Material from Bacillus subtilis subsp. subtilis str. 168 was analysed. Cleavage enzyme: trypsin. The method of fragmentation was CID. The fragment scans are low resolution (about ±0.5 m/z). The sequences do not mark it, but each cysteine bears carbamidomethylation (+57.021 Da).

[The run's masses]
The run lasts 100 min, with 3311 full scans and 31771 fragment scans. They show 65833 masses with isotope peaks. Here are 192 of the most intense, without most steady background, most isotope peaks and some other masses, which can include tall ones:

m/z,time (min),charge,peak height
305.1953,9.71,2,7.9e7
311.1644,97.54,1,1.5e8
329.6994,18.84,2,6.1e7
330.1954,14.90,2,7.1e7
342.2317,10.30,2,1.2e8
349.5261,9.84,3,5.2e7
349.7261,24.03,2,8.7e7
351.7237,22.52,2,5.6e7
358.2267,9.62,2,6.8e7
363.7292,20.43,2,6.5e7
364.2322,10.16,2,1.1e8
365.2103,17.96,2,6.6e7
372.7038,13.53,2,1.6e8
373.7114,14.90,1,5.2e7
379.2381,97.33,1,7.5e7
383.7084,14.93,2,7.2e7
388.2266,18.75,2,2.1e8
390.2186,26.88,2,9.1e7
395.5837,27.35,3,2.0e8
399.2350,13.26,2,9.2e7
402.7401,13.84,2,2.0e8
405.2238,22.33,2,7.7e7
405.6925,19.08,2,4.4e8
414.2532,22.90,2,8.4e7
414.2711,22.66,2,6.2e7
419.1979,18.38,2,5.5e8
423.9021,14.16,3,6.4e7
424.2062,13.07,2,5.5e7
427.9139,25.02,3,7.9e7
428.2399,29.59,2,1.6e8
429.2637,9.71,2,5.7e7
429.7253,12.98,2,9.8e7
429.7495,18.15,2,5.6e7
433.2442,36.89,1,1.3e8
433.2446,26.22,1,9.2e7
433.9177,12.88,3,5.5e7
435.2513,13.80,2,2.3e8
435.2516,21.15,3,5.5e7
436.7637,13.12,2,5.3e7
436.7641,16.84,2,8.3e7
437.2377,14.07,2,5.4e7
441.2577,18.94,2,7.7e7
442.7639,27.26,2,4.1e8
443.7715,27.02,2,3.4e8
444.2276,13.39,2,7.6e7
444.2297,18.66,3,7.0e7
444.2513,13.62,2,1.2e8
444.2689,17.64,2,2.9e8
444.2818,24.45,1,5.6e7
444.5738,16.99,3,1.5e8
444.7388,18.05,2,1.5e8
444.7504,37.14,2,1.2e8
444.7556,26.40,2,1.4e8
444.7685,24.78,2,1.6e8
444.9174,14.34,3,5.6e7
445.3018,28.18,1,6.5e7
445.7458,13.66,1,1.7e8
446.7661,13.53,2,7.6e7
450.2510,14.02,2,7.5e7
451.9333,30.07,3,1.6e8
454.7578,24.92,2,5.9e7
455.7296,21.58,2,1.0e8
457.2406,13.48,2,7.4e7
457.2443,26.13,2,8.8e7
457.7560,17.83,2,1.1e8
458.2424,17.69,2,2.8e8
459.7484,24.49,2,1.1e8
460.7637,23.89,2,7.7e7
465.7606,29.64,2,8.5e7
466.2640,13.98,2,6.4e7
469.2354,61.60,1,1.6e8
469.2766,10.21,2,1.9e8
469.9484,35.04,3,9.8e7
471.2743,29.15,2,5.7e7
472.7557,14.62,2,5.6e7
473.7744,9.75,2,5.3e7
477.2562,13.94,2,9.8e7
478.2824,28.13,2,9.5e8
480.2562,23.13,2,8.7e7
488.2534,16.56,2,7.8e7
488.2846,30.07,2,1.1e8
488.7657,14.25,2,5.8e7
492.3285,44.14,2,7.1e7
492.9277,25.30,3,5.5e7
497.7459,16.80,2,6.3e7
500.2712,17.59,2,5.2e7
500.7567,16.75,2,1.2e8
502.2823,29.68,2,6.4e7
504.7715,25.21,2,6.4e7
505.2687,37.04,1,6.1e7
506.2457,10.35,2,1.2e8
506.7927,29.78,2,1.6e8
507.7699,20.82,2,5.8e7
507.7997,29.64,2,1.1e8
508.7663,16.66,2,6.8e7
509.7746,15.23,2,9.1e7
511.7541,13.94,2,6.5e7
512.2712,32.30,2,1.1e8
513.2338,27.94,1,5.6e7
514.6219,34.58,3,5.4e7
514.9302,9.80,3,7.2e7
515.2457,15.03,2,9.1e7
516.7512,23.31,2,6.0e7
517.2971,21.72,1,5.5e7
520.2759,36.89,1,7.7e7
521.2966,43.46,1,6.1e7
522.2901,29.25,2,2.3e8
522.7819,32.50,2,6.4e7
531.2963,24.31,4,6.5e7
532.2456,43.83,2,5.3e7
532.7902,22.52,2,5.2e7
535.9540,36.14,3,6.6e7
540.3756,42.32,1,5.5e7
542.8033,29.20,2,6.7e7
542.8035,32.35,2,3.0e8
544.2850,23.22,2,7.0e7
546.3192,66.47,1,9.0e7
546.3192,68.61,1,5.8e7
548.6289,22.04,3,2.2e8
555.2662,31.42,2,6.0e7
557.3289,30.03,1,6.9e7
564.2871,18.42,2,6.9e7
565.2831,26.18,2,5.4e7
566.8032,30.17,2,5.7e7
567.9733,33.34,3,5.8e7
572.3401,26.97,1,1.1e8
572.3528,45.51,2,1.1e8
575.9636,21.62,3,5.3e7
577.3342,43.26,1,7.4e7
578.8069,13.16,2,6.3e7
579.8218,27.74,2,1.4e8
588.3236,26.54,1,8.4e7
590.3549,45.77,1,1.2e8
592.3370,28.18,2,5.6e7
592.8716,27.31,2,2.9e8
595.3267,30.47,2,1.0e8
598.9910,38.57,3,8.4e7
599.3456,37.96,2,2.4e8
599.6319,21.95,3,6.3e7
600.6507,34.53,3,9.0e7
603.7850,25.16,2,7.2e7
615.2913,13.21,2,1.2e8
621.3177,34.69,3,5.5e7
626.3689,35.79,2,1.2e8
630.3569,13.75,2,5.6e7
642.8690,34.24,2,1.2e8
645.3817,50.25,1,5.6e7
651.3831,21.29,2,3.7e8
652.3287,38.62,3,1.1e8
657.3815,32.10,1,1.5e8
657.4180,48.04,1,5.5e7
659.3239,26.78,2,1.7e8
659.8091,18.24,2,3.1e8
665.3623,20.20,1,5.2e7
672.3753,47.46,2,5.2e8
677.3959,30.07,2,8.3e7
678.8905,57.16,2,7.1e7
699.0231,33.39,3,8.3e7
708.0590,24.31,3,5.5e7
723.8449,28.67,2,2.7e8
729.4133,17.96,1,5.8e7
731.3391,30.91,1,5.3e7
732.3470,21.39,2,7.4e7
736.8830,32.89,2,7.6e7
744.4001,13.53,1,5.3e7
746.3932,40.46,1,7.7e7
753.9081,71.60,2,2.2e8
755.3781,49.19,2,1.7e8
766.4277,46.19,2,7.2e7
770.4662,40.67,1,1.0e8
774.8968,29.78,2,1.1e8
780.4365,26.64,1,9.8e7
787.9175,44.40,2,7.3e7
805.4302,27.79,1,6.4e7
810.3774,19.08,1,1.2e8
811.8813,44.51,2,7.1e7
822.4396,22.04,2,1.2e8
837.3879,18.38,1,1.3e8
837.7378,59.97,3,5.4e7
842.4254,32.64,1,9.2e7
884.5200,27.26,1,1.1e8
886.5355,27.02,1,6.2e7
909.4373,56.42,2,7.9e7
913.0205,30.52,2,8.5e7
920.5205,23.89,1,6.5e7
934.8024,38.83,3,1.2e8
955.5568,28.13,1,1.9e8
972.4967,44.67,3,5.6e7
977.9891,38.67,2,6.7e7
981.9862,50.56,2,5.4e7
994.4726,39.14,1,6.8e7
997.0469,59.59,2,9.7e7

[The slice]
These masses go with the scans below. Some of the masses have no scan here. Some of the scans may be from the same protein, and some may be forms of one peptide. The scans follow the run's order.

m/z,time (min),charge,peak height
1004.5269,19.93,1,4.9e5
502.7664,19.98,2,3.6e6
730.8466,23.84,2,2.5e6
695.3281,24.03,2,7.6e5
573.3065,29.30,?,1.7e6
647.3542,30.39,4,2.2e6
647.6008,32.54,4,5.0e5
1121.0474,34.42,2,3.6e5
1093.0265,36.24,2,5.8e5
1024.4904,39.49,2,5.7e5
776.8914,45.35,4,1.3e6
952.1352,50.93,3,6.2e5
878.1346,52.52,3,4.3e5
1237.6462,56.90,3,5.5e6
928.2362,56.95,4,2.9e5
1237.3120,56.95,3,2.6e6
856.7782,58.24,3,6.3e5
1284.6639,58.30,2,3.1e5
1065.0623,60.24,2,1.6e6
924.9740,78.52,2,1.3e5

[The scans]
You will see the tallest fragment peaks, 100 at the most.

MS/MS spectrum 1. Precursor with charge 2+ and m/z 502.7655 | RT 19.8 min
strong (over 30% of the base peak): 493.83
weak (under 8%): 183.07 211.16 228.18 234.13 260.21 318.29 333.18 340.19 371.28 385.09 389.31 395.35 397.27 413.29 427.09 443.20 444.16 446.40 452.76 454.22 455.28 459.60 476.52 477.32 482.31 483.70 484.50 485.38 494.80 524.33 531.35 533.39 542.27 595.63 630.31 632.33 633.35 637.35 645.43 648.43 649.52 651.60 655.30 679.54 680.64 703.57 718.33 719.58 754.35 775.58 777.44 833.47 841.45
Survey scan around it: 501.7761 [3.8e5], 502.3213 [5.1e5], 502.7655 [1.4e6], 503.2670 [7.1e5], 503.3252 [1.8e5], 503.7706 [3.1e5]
Ion assignments: y2 (234.13), y3 (333.18), y4 (446.40), y5 (533.39), y6 (648.43), y7 (777.44), b3-NH3 (340.19), b6-NH3 (655.30), b7-NH3 (754.35), prec-H2O 2+ (493.83), y6 isotope (649.52)
Candidates, best first:
  QVEDSLVSK	secure

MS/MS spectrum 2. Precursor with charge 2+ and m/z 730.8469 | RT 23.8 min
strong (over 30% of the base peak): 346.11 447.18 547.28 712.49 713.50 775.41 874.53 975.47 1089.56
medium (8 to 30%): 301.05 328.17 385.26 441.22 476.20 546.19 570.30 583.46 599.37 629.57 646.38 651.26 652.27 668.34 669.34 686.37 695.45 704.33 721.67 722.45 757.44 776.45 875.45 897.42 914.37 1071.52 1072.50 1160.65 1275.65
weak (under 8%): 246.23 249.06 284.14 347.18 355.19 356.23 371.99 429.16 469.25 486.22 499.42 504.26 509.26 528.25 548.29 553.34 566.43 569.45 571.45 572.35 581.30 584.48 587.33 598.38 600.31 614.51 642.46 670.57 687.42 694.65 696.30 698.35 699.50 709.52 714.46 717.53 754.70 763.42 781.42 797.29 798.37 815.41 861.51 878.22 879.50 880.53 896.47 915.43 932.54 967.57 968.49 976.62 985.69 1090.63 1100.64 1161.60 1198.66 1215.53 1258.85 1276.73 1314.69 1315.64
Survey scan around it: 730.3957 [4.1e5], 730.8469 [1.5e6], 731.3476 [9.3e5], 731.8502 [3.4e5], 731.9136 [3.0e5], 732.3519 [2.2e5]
Ion assignments: y2 (246.23), y4 (476.20), y5 (547.28), y6 (646.38), y7 (775.41), y8 (874.53), y9 (975.47), y10 (1089.56), y11 (1160.65), y12 (1275.65), y13 2+ (695.45), b3 (301.05), b5 (486.22), b6 (587.33), b7 (686.37), b8 (815.41), b9 (914.37), b11 (1100.64), b12 (1215.53), b13 (1314.69), y7-H2O (757.44), y10-H2O (1071.52), b3-NH3 (284.14), b4-NH3 (355.19), b5-NH3 (469.25), b6-NH3 (570.30), b7-H2O (668.34), b7-NH3 (669.34), b8-H2O (797.29), b8-NH3 (798.37), b9-H2O (896.47), b9-NH3 (897.42), b10-NH3 (968.49), prec-H2O 2+ (721.67), y5 isotope (548.29), b6-NH3 isotope (571.45), b7 isotope (687.42), y7 isotope (776.45), y8 isotope (875.45), b9 isotope (915.43), y9 isotope (976.62), y10-H2O isotope (1072.50), y10 isotope (1090.63), y11 isotope (1161.60), y12 isotope (1276.73), b13 isotope (1315.64)
Candidates, best first:
  ANDANTVEVADDVK	secure

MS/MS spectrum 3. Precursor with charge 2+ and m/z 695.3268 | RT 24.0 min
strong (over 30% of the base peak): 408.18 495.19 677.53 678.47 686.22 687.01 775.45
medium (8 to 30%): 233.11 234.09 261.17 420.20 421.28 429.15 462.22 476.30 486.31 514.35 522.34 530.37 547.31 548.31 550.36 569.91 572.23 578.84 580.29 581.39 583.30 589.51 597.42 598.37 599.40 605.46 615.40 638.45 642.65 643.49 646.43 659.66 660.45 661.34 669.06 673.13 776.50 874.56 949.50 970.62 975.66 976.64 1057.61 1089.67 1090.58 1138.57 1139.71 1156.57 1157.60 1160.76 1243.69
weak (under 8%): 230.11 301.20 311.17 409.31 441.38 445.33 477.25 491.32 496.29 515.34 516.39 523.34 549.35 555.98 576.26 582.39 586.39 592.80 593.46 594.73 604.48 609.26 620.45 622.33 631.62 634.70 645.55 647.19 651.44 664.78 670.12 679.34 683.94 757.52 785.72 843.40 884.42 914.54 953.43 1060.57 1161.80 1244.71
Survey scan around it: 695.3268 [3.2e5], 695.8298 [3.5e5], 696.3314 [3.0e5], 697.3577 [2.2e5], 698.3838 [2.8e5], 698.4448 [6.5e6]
Relative to scan 2, the neutral mass is about 71.04 Da lighter. Recurring here: scan 2's y4, y5, y6, y7, y8, y9, y10 and y11. Shifted by that mass: that scan's b3 to 230.11 (b2 here), b6 to 516.39 (b5 here), b7 to 615.40 (b6 here), b9 to 843.40 (b8 here), b13 to 1243.69 (b12 here).
Ion assignments: y4 (476.30), y5 (547.31), y6 (646.43), y7 (775.45), y8 (874.56), y9 (975.66), y10 (1089.67), y11 (1160.76), y12 2+ (638.45), b2 (230.11), b3 (301.20), b5 (516.39), b6 (615.40), b8 (843.40), b9 (914.54), b12 (1243.69), y5-NH3 (530.37), y7-H2O (757.52), b6-H2O (597.42), b6-NH3 (598.37), prec-H2O 2+ (686.22), b6-NH3 isotope (599.40), y7 isotope (776.50), y9 isotope (976.64), y10 isotope (1090.58), y11 isotope (1161.80), b12 isotope (1244.71)
Candidates, best first:
  NDANTVEVADDVK	secure

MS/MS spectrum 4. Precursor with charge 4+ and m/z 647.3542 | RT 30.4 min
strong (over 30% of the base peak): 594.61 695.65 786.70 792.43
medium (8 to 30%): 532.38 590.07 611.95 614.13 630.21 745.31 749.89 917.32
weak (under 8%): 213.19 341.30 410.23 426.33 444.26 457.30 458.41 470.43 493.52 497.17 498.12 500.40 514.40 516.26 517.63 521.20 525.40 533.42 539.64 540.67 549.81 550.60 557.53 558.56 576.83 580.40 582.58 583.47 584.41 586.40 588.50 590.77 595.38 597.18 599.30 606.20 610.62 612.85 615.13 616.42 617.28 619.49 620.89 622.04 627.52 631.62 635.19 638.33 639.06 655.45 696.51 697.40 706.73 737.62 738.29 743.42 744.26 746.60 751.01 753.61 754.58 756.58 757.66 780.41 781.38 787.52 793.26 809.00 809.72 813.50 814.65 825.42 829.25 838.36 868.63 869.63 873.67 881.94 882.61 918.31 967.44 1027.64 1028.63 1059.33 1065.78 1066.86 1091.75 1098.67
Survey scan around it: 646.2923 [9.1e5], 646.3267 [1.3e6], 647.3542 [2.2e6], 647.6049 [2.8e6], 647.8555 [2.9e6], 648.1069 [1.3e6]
Ion assignments: y11 2+ (614.13), y12 2+ (695.65), y13 2+ (745.31), y14 2+ (780.41), y15 2+ (809.00), y16 2+ (873.67), y17 2+ (917.32), y17 3+ (611.95), y21 3+ (749.89), b2 (213.19), b3 (341.30), b5 (584.41), b11 (1098.67), b6-NH3 (638.33), y22 3+ or b15-H2O 2+ (792.43)
Candidates, best first:
  LVQENAVSEGAVYIQTTRGVAPRK	secure

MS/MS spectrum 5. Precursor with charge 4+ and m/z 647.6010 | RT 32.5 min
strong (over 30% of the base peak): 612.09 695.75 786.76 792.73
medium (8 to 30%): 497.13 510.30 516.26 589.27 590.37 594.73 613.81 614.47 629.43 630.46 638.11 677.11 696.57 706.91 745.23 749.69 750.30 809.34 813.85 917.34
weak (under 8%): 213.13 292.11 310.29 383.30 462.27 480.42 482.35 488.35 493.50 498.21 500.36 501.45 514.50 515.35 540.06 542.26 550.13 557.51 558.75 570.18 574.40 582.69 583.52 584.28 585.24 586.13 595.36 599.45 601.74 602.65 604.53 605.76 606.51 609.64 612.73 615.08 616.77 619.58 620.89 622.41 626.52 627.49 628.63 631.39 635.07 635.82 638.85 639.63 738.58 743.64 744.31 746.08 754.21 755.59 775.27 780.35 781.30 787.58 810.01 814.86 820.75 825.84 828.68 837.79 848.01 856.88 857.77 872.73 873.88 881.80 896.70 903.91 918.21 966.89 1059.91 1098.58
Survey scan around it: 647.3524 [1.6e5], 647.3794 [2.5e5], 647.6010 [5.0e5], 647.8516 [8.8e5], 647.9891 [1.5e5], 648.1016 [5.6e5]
Relative to scan 4, this peptide measures about 0.99 Da heavier. The peaks in common include that scan's b2, b11, y11 2+, y12 2+, y13 2+, y15 2+, y17 2+ and y17 3+.
Ion assignments: y11 2+ (614.47), y12 2+ (695.75), y13 2+ (745.23), y15 2+ (809.34), y17 2+ (917.34), y17 3+ (612.09), y20 3+ (706.91), y22 3+ (792.73), b2 (213.13), b11 (1098.58), b12-H2O 2+ (590.37), y22-H2O 3+ or y22-NH3 3+ (786.76)
Candidates, best first:
  LVQENAVSEGAVYIQ[Deamidated]TTRGVAPRK	favoured

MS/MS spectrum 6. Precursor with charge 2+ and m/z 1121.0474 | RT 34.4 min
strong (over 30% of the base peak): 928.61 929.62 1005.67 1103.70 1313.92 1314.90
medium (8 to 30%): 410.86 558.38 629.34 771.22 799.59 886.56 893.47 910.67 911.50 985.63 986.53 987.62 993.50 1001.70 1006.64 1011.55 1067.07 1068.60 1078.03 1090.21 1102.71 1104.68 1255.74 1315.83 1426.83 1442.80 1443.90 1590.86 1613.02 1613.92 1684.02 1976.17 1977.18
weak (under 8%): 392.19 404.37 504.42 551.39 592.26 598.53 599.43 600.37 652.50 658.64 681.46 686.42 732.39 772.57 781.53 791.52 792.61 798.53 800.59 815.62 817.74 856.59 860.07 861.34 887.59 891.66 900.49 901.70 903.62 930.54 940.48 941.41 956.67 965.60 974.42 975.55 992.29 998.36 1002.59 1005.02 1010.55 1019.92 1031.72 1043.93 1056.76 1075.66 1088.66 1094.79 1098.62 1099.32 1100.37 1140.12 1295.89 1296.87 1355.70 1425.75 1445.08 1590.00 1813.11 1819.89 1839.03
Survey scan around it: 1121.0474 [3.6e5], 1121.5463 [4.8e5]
Ion assignments: -
Candidates, best first: unassigned

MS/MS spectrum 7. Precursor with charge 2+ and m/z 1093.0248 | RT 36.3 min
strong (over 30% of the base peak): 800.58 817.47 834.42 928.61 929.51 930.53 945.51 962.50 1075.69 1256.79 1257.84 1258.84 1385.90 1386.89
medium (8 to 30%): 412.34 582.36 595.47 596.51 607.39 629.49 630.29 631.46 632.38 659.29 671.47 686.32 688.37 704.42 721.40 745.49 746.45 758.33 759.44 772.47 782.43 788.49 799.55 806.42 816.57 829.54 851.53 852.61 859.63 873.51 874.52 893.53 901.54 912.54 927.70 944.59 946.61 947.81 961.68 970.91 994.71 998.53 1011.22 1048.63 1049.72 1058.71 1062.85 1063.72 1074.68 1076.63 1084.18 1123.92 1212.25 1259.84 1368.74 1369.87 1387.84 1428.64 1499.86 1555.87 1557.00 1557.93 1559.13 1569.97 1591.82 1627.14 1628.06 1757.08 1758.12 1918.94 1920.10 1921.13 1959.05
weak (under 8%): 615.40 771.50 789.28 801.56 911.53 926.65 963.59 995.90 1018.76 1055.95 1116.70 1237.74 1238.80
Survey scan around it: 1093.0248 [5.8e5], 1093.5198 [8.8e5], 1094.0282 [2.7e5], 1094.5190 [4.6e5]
Ion assignments: y5 (595.47), y6 (758.33), y7 (829.54), y11 (1256.79), y12 (1385.90), y14 (1555.87), y15 (1627.14), y17 (1918.94), b5 (630.29), b7 (800.58), b8 (929.51), y12-NH3 (1368.74), b3-H2O (412.34), b7-H2O (782.43), b8-H2O (911.53), b11-H2O (1237.74), a6 (659.29), a7 (772.47), a8 (901.54), b8-NH3 or y8-H2O (912.54), prec-H2O 2+ (1084.18), b5 isotope (631.46), b7 isotope (801.56), y12 isotope (1386.89)
Candidates, best first:
  HQ[Deamidated]YEAGLEPQTTAYTFTVK	uncertain
  HQYEAGLEPQ[Deamidated]TTAYTFTVK	outside chance
Too few site-determining ions to place the modification firmly.

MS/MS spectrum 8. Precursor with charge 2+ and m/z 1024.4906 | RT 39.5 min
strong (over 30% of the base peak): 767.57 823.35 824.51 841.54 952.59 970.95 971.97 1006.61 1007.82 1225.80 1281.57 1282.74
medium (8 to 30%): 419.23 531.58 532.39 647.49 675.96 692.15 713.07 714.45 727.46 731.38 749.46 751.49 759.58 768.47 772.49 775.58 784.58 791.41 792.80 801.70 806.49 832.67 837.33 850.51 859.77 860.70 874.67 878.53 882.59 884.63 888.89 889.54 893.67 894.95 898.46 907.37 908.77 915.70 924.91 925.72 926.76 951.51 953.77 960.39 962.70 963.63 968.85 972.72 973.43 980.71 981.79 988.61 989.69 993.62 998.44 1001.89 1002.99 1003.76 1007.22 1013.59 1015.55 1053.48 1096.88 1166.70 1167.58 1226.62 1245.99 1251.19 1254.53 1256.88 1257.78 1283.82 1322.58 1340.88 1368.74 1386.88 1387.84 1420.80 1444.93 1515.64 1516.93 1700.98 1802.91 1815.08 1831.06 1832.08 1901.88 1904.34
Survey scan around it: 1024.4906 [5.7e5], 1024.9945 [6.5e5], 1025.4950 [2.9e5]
Ion assignments: y7 (767.57), y8 (882.59), y11 (1225.80), y12 (1340.88), b7 (823.35), b8 (952.59), b9 (1053.48), b10 (1166.70), b11 (1281.57), b12 (1368.74), b13 (1515.64), b16 (1831.06), b17 (1901.88), b7-NH3 (806.49), prec-H2O 2+ (1015.55), y7 isotope (768.47), b7 isotope (824.51), y11 isotope (1226.62), b11 isotope (1282.74), b16 isotope (1832.08)
Candidates, best first:
  SREATYDETIDSFTTIAK	secure

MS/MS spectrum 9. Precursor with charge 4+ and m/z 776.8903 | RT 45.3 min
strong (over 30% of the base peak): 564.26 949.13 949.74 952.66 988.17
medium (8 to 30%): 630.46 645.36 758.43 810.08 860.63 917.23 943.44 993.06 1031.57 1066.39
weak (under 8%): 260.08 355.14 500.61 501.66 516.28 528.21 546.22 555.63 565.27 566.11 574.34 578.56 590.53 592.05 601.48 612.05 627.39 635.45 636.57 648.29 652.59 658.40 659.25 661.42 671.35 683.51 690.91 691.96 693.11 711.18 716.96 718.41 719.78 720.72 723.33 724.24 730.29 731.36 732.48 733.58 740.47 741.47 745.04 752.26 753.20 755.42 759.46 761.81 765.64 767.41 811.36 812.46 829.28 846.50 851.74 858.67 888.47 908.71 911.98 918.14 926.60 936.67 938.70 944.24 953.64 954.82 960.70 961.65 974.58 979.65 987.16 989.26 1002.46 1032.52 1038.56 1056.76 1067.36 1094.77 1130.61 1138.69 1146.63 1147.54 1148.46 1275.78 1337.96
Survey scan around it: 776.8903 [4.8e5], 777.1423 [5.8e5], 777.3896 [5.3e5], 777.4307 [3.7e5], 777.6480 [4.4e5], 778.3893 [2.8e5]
Ion assignments: y2 (260.08), y8 (1146.63), y9 2+ (630.46), y12 2+ (810.08), y13 2+ (860.63), y14 2+ (917.23), y15 2+ (952.66), y16 2+ (988.17), y18 2+ (1066.39), y25 3+ (993.06), b3 (355.14), b6 (740.47), b7 (811.36), b8 (974.58), b9 (1031.57), b10 (1130.61), b24 3+ (949.13), y15-H2O 2+ or b24-H2O 3+ (943.44), b7 isotope (812.46), b9 isotope (1032.52)
Candidates, best first:
  KPEQEQAYGVAAITDEDLRWLRCDIK	secure

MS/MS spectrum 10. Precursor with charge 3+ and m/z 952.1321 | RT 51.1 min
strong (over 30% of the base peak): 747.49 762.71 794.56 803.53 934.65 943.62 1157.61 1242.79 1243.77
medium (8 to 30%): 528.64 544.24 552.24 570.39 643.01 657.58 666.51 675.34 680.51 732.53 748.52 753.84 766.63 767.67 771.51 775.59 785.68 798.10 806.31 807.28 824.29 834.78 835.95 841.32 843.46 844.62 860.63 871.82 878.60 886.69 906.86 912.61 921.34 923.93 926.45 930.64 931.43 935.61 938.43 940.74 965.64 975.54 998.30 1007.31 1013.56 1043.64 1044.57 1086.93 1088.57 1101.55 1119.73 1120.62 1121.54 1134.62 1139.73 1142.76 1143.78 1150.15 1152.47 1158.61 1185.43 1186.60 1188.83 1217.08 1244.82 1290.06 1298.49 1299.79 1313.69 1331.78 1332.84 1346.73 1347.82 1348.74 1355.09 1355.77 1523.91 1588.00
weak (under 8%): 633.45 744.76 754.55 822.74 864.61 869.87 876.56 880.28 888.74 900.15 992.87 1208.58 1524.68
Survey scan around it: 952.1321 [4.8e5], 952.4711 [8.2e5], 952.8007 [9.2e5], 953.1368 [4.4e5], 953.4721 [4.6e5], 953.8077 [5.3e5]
Ion assignments: y4 (570.39), y6 (754.55), y8 (926.45), y9 (1013.56), y12 (1242.79), y15 (1523.91), y15 2+ (762.71), y16 2+ (806.31), y17 2+ (834.78), y19 2+ (906.86), y23 2+ (1152.47), b6 (680.51), b7 (843.46), b8 (930.64), b9 (1043.64), b13 (1331.78), b15 2+ (771.51), b23 2+ (1086.93), b26 2+ (1298.49), b27 2+ (1355.09), y7-NH3 (794.56), b13 2+ or y5-NH3 (666.51), b8-H2O or b19-H2O 2+ (912.61), y13 or b13-H2O (1313.69), b7 isotope (844.62), y12 isotope (1243.77), b13 isotope (1332.84)
Candidates, best first:
  HVDTVQYSLGSGSPLAGGDSN[Deamidated]GALFYIK	probable

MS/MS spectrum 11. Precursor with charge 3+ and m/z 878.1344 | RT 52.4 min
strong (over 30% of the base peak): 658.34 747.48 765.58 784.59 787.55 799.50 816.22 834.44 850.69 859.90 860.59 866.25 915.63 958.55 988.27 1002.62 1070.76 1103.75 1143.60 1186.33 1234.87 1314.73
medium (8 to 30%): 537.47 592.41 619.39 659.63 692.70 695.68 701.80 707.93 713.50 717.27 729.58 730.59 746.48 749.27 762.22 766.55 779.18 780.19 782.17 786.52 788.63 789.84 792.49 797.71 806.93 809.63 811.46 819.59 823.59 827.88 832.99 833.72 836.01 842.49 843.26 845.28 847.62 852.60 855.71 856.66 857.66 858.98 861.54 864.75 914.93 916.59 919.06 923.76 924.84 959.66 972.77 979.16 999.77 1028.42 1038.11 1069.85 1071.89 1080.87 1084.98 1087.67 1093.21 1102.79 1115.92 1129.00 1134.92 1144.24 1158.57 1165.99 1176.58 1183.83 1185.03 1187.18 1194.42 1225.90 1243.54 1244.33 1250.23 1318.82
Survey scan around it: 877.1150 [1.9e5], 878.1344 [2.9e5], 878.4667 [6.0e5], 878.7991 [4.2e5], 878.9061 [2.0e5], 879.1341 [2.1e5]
Ion assignments: y7 (787.55), y8 (915.63), y9 (1002.62), y10 (1103.75), y12 (1318.82), y14 2+ (782.17), b8 (784.59), b10 (999.77), b11 (1070.76), b12 (1183.83), b12 2+ (592.41), b13 (1314.73), b15 2+ (765.58), b16 2+ (816.22), b17 2+ (859.90), b18 2+ (923.76), b19 2+ (988.27), b21 2+ (1093.21), b22 2+ (1143.60), b23 2+ (1194.42), b17-H2O 2+ (850.69), b24-H2O 2+ (1234.87), y6 or b13 2+ (658.34), y7 isotope (788.63), y8 isotope (916.59), b11 isotope (1071.89)
Candidates, best first:
  LGLTASQISQALMSQTSQEPLTTVK	probable

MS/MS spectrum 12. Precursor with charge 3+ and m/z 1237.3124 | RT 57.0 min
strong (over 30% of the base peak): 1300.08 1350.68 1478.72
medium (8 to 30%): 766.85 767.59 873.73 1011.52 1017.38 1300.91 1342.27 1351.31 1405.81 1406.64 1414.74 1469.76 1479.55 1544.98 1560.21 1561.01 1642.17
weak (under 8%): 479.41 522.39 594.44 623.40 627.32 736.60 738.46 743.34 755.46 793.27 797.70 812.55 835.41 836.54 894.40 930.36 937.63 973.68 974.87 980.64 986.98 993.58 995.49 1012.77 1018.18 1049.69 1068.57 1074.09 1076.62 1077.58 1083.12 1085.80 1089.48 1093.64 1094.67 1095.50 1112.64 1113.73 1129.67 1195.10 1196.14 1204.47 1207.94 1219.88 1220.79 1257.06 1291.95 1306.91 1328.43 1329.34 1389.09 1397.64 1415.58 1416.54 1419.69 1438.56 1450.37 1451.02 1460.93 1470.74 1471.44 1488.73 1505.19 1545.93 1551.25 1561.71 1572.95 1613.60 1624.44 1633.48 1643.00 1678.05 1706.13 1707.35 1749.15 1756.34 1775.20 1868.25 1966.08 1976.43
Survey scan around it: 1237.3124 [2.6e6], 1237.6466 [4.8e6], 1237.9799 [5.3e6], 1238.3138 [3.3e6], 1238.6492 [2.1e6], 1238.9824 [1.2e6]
Ion assignments: y4 (522.39), y5 (623.40), y6 (736.60), y7 (835.41), y11 (1306.91), y13 2+ (766.85), y15 2+ (873.73), y17 2+ (973.68), y18 2+ (1017.38), y23 2+ (1300.08), y24 2+ (1350.68), y25 2+ (1414.74), y27 2+ (1478.72), y28 2+ (1560.21), y30 2+ (1706.13), b6 (755.46), b7 (812.55), b9 (1011.52), b10 (1112.64), b15 (1678.05), b26 2+ (1438.56), b9-H2O (993.58), y27-H2O 2+ or y27-NH3 2+ (1469.76), b10 isotope (1113.73)
Candidates, best first:
  VTVEYYGAQTPLNQLSSINVPEARMLVITPYDK	secure

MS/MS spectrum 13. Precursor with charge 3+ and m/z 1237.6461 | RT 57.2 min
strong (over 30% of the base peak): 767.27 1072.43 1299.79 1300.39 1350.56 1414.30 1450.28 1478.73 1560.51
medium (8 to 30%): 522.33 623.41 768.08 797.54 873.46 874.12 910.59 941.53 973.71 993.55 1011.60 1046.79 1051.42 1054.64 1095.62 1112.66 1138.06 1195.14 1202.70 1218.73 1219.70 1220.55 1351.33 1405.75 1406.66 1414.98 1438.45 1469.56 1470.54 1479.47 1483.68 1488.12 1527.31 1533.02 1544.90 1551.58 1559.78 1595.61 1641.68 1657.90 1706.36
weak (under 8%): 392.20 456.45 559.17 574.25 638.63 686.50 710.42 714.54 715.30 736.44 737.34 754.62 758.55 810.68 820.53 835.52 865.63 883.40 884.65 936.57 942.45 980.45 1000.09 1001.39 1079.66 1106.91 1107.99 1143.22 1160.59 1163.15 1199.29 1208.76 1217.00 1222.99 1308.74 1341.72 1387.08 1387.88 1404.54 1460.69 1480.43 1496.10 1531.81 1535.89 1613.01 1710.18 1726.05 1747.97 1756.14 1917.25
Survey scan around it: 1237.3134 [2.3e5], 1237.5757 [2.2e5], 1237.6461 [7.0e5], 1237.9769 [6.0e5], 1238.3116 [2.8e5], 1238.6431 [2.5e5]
Ion assignments: y4 (522.33), y5 (623.41), y6 (736.44), y7 (835.52), y9 (1079.66), y13 (1533.02), y13 2+ (767.27), y15 2+ (873.46), y17 2+ (973.71), y21 2+ (1195.14), y23 2+ (1299.79), y24 2+ (1350.56), y25 2+ (1414.30), y26 2+ (1450.28), y27 2+ (1478.73), y28 2+ (1560.51), y29 2+ (1641.68), y30 2+ (1706.36), y31 2+ (1756.14), b9 (1011.60), b10 (1112.66), b27 2+ (1488.12), b28 2+ (1544.90), b29 2+ (1595.61), y10-NH3 (1218.73), y24-H2O 2+ (1341.72), y25-H2O 2+ (1405.75), b5-H2O (574.25), b6-H2O (737.34), b9-H2O (993.55), b28-H2O 2+ (1535.89), y20 2+ or y30 3+ (1138.06), y10-NH3 isotope (1219.70)
Candidates, best first:
  VTVEYYGAQTPLNQ[Deamidated]LSSINVPEARMLVITPYDK	uncertain
  VTVEYYGAQTPLN[Deamidated]QLSSINVPEARMLVITPYDK	outside chance
  VTVEYYGAQTPLNQLSSIN[Deamidated]VPEARMLVITPYDK	outside chance
Too few site-determining ions to place the modification firmly.

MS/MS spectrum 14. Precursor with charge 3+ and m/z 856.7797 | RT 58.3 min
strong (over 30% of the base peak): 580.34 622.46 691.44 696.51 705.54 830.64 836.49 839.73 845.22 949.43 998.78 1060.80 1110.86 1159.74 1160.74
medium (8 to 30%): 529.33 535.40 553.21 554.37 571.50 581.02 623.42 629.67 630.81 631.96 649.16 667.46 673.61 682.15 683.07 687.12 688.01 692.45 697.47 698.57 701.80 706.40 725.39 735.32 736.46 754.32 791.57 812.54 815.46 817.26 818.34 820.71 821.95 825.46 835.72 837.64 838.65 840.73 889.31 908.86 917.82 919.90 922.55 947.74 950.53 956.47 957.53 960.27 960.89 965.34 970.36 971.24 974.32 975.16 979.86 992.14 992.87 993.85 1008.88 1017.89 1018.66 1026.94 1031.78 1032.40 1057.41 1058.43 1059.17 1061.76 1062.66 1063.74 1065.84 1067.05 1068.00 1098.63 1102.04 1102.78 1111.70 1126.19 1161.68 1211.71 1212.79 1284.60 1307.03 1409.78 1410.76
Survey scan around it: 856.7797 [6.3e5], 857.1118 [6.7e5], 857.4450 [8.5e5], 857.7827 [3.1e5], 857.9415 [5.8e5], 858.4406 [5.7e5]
Ion assignments: y5 (535.40), y6 (622.46), y8 (836.49), y9 (949.43), y10 (1062.66), y11 (1159.74), y11 2+ (580.34), b11 2+ (631.96), b12 (1409.78), b12 2+ (705.54), b16 2+ (917.82), b17 2+ (974.32), b18 2+ (1017.89), b20 2+ (1110.86), b22 2+ (1211.71), b12-H2O 2+ (696.51), y6 isotope (623.42), y8 isotope (837.64), y9 isotope (950.53), y10 isotope (1063.74), y11 isotope (1160.74), b12 isotope (1410.76)
Candidates, best first:
  DPEISRYSLNSFPILTLSVSSDK	secure

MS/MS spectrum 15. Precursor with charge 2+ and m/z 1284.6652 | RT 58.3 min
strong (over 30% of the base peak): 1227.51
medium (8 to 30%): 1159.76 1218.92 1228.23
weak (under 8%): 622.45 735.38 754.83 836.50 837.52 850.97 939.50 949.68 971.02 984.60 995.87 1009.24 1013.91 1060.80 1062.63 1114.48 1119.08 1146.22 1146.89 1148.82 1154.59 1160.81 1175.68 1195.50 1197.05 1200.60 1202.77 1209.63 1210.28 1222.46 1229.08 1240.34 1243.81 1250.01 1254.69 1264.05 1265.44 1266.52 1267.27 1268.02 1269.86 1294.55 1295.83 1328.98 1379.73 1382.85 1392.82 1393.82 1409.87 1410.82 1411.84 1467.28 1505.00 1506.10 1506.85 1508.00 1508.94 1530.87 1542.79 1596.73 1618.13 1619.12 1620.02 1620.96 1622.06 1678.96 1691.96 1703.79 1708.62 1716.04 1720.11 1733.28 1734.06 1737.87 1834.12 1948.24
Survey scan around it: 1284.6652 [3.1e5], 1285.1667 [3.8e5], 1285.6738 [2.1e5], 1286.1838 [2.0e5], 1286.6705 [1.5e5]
Same neutral mass as scan 14, at another charge and at about the same time. Recurring here: that scan's b12, y6, y8, y9 and y11.
Ion assignments: y6 (622.45), y8 (836.50), y9 (949.68), y11 (1159.76), y20 2+ (1114.48), y22 2+ (1227.51), b12 (1409.87), b14 (1620.02), b16 (1834.12), y8 isotope (837.52), y11 isotope (1160.81), b12 isotope (1410.82), b14 isotope (1620.96)
Candidates, best first:
  DPEISRYSLNSFPILTLSVSSDK	secure

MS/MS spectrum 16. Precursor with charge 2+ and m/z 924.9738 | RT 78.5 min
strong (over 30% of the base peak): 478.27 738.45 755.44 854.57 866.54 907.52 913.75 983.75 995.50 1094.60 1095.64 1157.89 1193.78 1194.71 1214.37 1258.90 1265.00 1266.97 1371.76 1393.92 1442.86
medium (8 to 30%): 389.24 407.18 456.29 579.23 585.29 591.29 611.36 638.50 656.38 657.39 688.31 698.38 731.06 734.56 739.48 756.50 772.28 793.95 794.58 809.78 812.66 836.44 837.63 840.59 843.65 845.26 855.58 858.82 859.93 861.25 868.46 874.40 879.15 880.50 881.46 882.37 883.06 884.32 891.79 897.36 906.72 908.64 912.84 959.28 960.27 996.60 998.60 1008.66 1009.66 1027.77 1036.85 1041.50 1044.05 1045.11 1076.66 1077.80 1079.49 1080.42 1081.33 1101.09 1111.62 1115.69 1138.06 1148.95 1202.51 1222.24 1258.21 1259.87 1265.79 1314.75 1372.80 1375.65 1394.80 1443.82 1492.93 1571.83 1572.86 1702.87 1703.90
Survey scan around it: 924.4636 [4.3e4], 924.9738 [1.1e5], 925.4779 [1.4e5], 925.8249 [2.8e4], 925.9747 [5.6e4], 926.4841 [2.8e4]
Ion assignments: y3 (407.18), y4 (478.27), y5 (591.29), y6 (738.45), y7 (866.54), y8 (995.50), y9 (1094.60), y10 (1193.78), y12 (1393.92), y13 (1492.93), b4 (456.29), b5 (585.29), b6 (656.38), b7 (755.44), b8 (854.57), b10 (1111.62), b12 (1371.76), b13 (1442.86), b14 (1571.83), b15 (1702.87), y3-H2O (389.24), y9-H2O (1076.66), b8-H2O (836.44), y6 isotope (739.48), b7 isotope (756.50), b8 isotope (855.58), y8 isotope (996.60), y9 isotope (1095.64), y10 isotope (1194.71), b12 isotope (1372.80), y12 isotope (1394.80), b13 isotope (1443.82), b14 isotope (1572.86), b15 isotope (1703.90)
Candidates, best first:
  DQLVEAVVEQFIAEMK	uncertain
  DQIVEAVVEQFIAEMK	uncertain
I/L variants: identical fragment masses.

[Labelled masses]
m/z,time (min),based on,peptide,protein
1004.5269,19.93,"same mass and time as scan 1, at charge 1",QVEDSLVSK,swrC
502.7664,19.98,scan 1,QVEDSLVSK,swrC
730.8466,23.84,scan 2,ANDANTVEVADDVK,swrC
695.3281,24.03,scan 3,NDANTVEVADDVK,swrC
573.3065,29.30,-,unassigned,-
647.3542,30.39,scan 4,LVQENAVSEGAVYIQTTRGVAPRK,dat
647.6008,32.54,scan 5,LVQENAVSEGAVYIQ[Deamidated]TTRGVAPRK (uncertain),"dat, if the peptide is right"
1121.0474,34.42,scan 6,unassigned,-
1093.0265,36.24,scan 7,HQ[Deamidated]YEAGLEPQTTAYTFTVK (only a guess),"dat, if the peptide is right"
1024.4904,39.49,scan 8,SREATYDETIDSFTTIAK,yfmC
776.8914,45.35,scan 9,KPEQEQAYGVAAITDEDLRWLRCDIK,dat
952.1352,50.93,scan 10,HVDTVQYSLGSGSPLAGGDSN[Deamidated]GALFYIK,swrC
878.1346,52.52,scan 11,LGLTASQISQALMSQTSQEPLTTVK,swrC
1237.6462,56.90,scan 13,VTVEYYGAQTPLNQ[Deamidated]LSSINVPEARMLVITPYDK (site uncertain),frr
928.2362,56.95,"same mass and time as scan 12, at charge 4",VTVEYYGAQTPLNQLSSINVPEARMLVITPYDK,frr
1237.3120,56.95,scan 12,VTVEYYGAQTPLNQLSSINVPEARMLVITPYDK,frr
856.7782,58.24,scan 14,DPEISRYSLNSFPILTLSVSSDK,swrC
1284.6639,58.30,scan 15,DPEISRYSLNSFPILTLSVSSDK,swrC
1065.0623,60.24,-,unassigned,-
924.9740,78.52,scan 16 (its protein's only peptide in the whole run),DQLVEAVVEQFIAEMK (I or L uncertain),yvaF (rests on one peptide)

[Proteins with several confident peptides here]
- Scans 1, 2, 3, 10, 11, 14 and 15: 6 peptides of Swarming motility protein SwrC (swrC, O31501). These scans cover residues 124-146, 155-163, 321-334, 624-651 and 748-772 of its 1052 residues.
- Scans 4 and 9: 2 peptides of D-alanine aminotransferase (dat, O07597). These scans cover residues 76-99 and 119-144 of its 282 residues. Scans 5 and 7 may belong here too.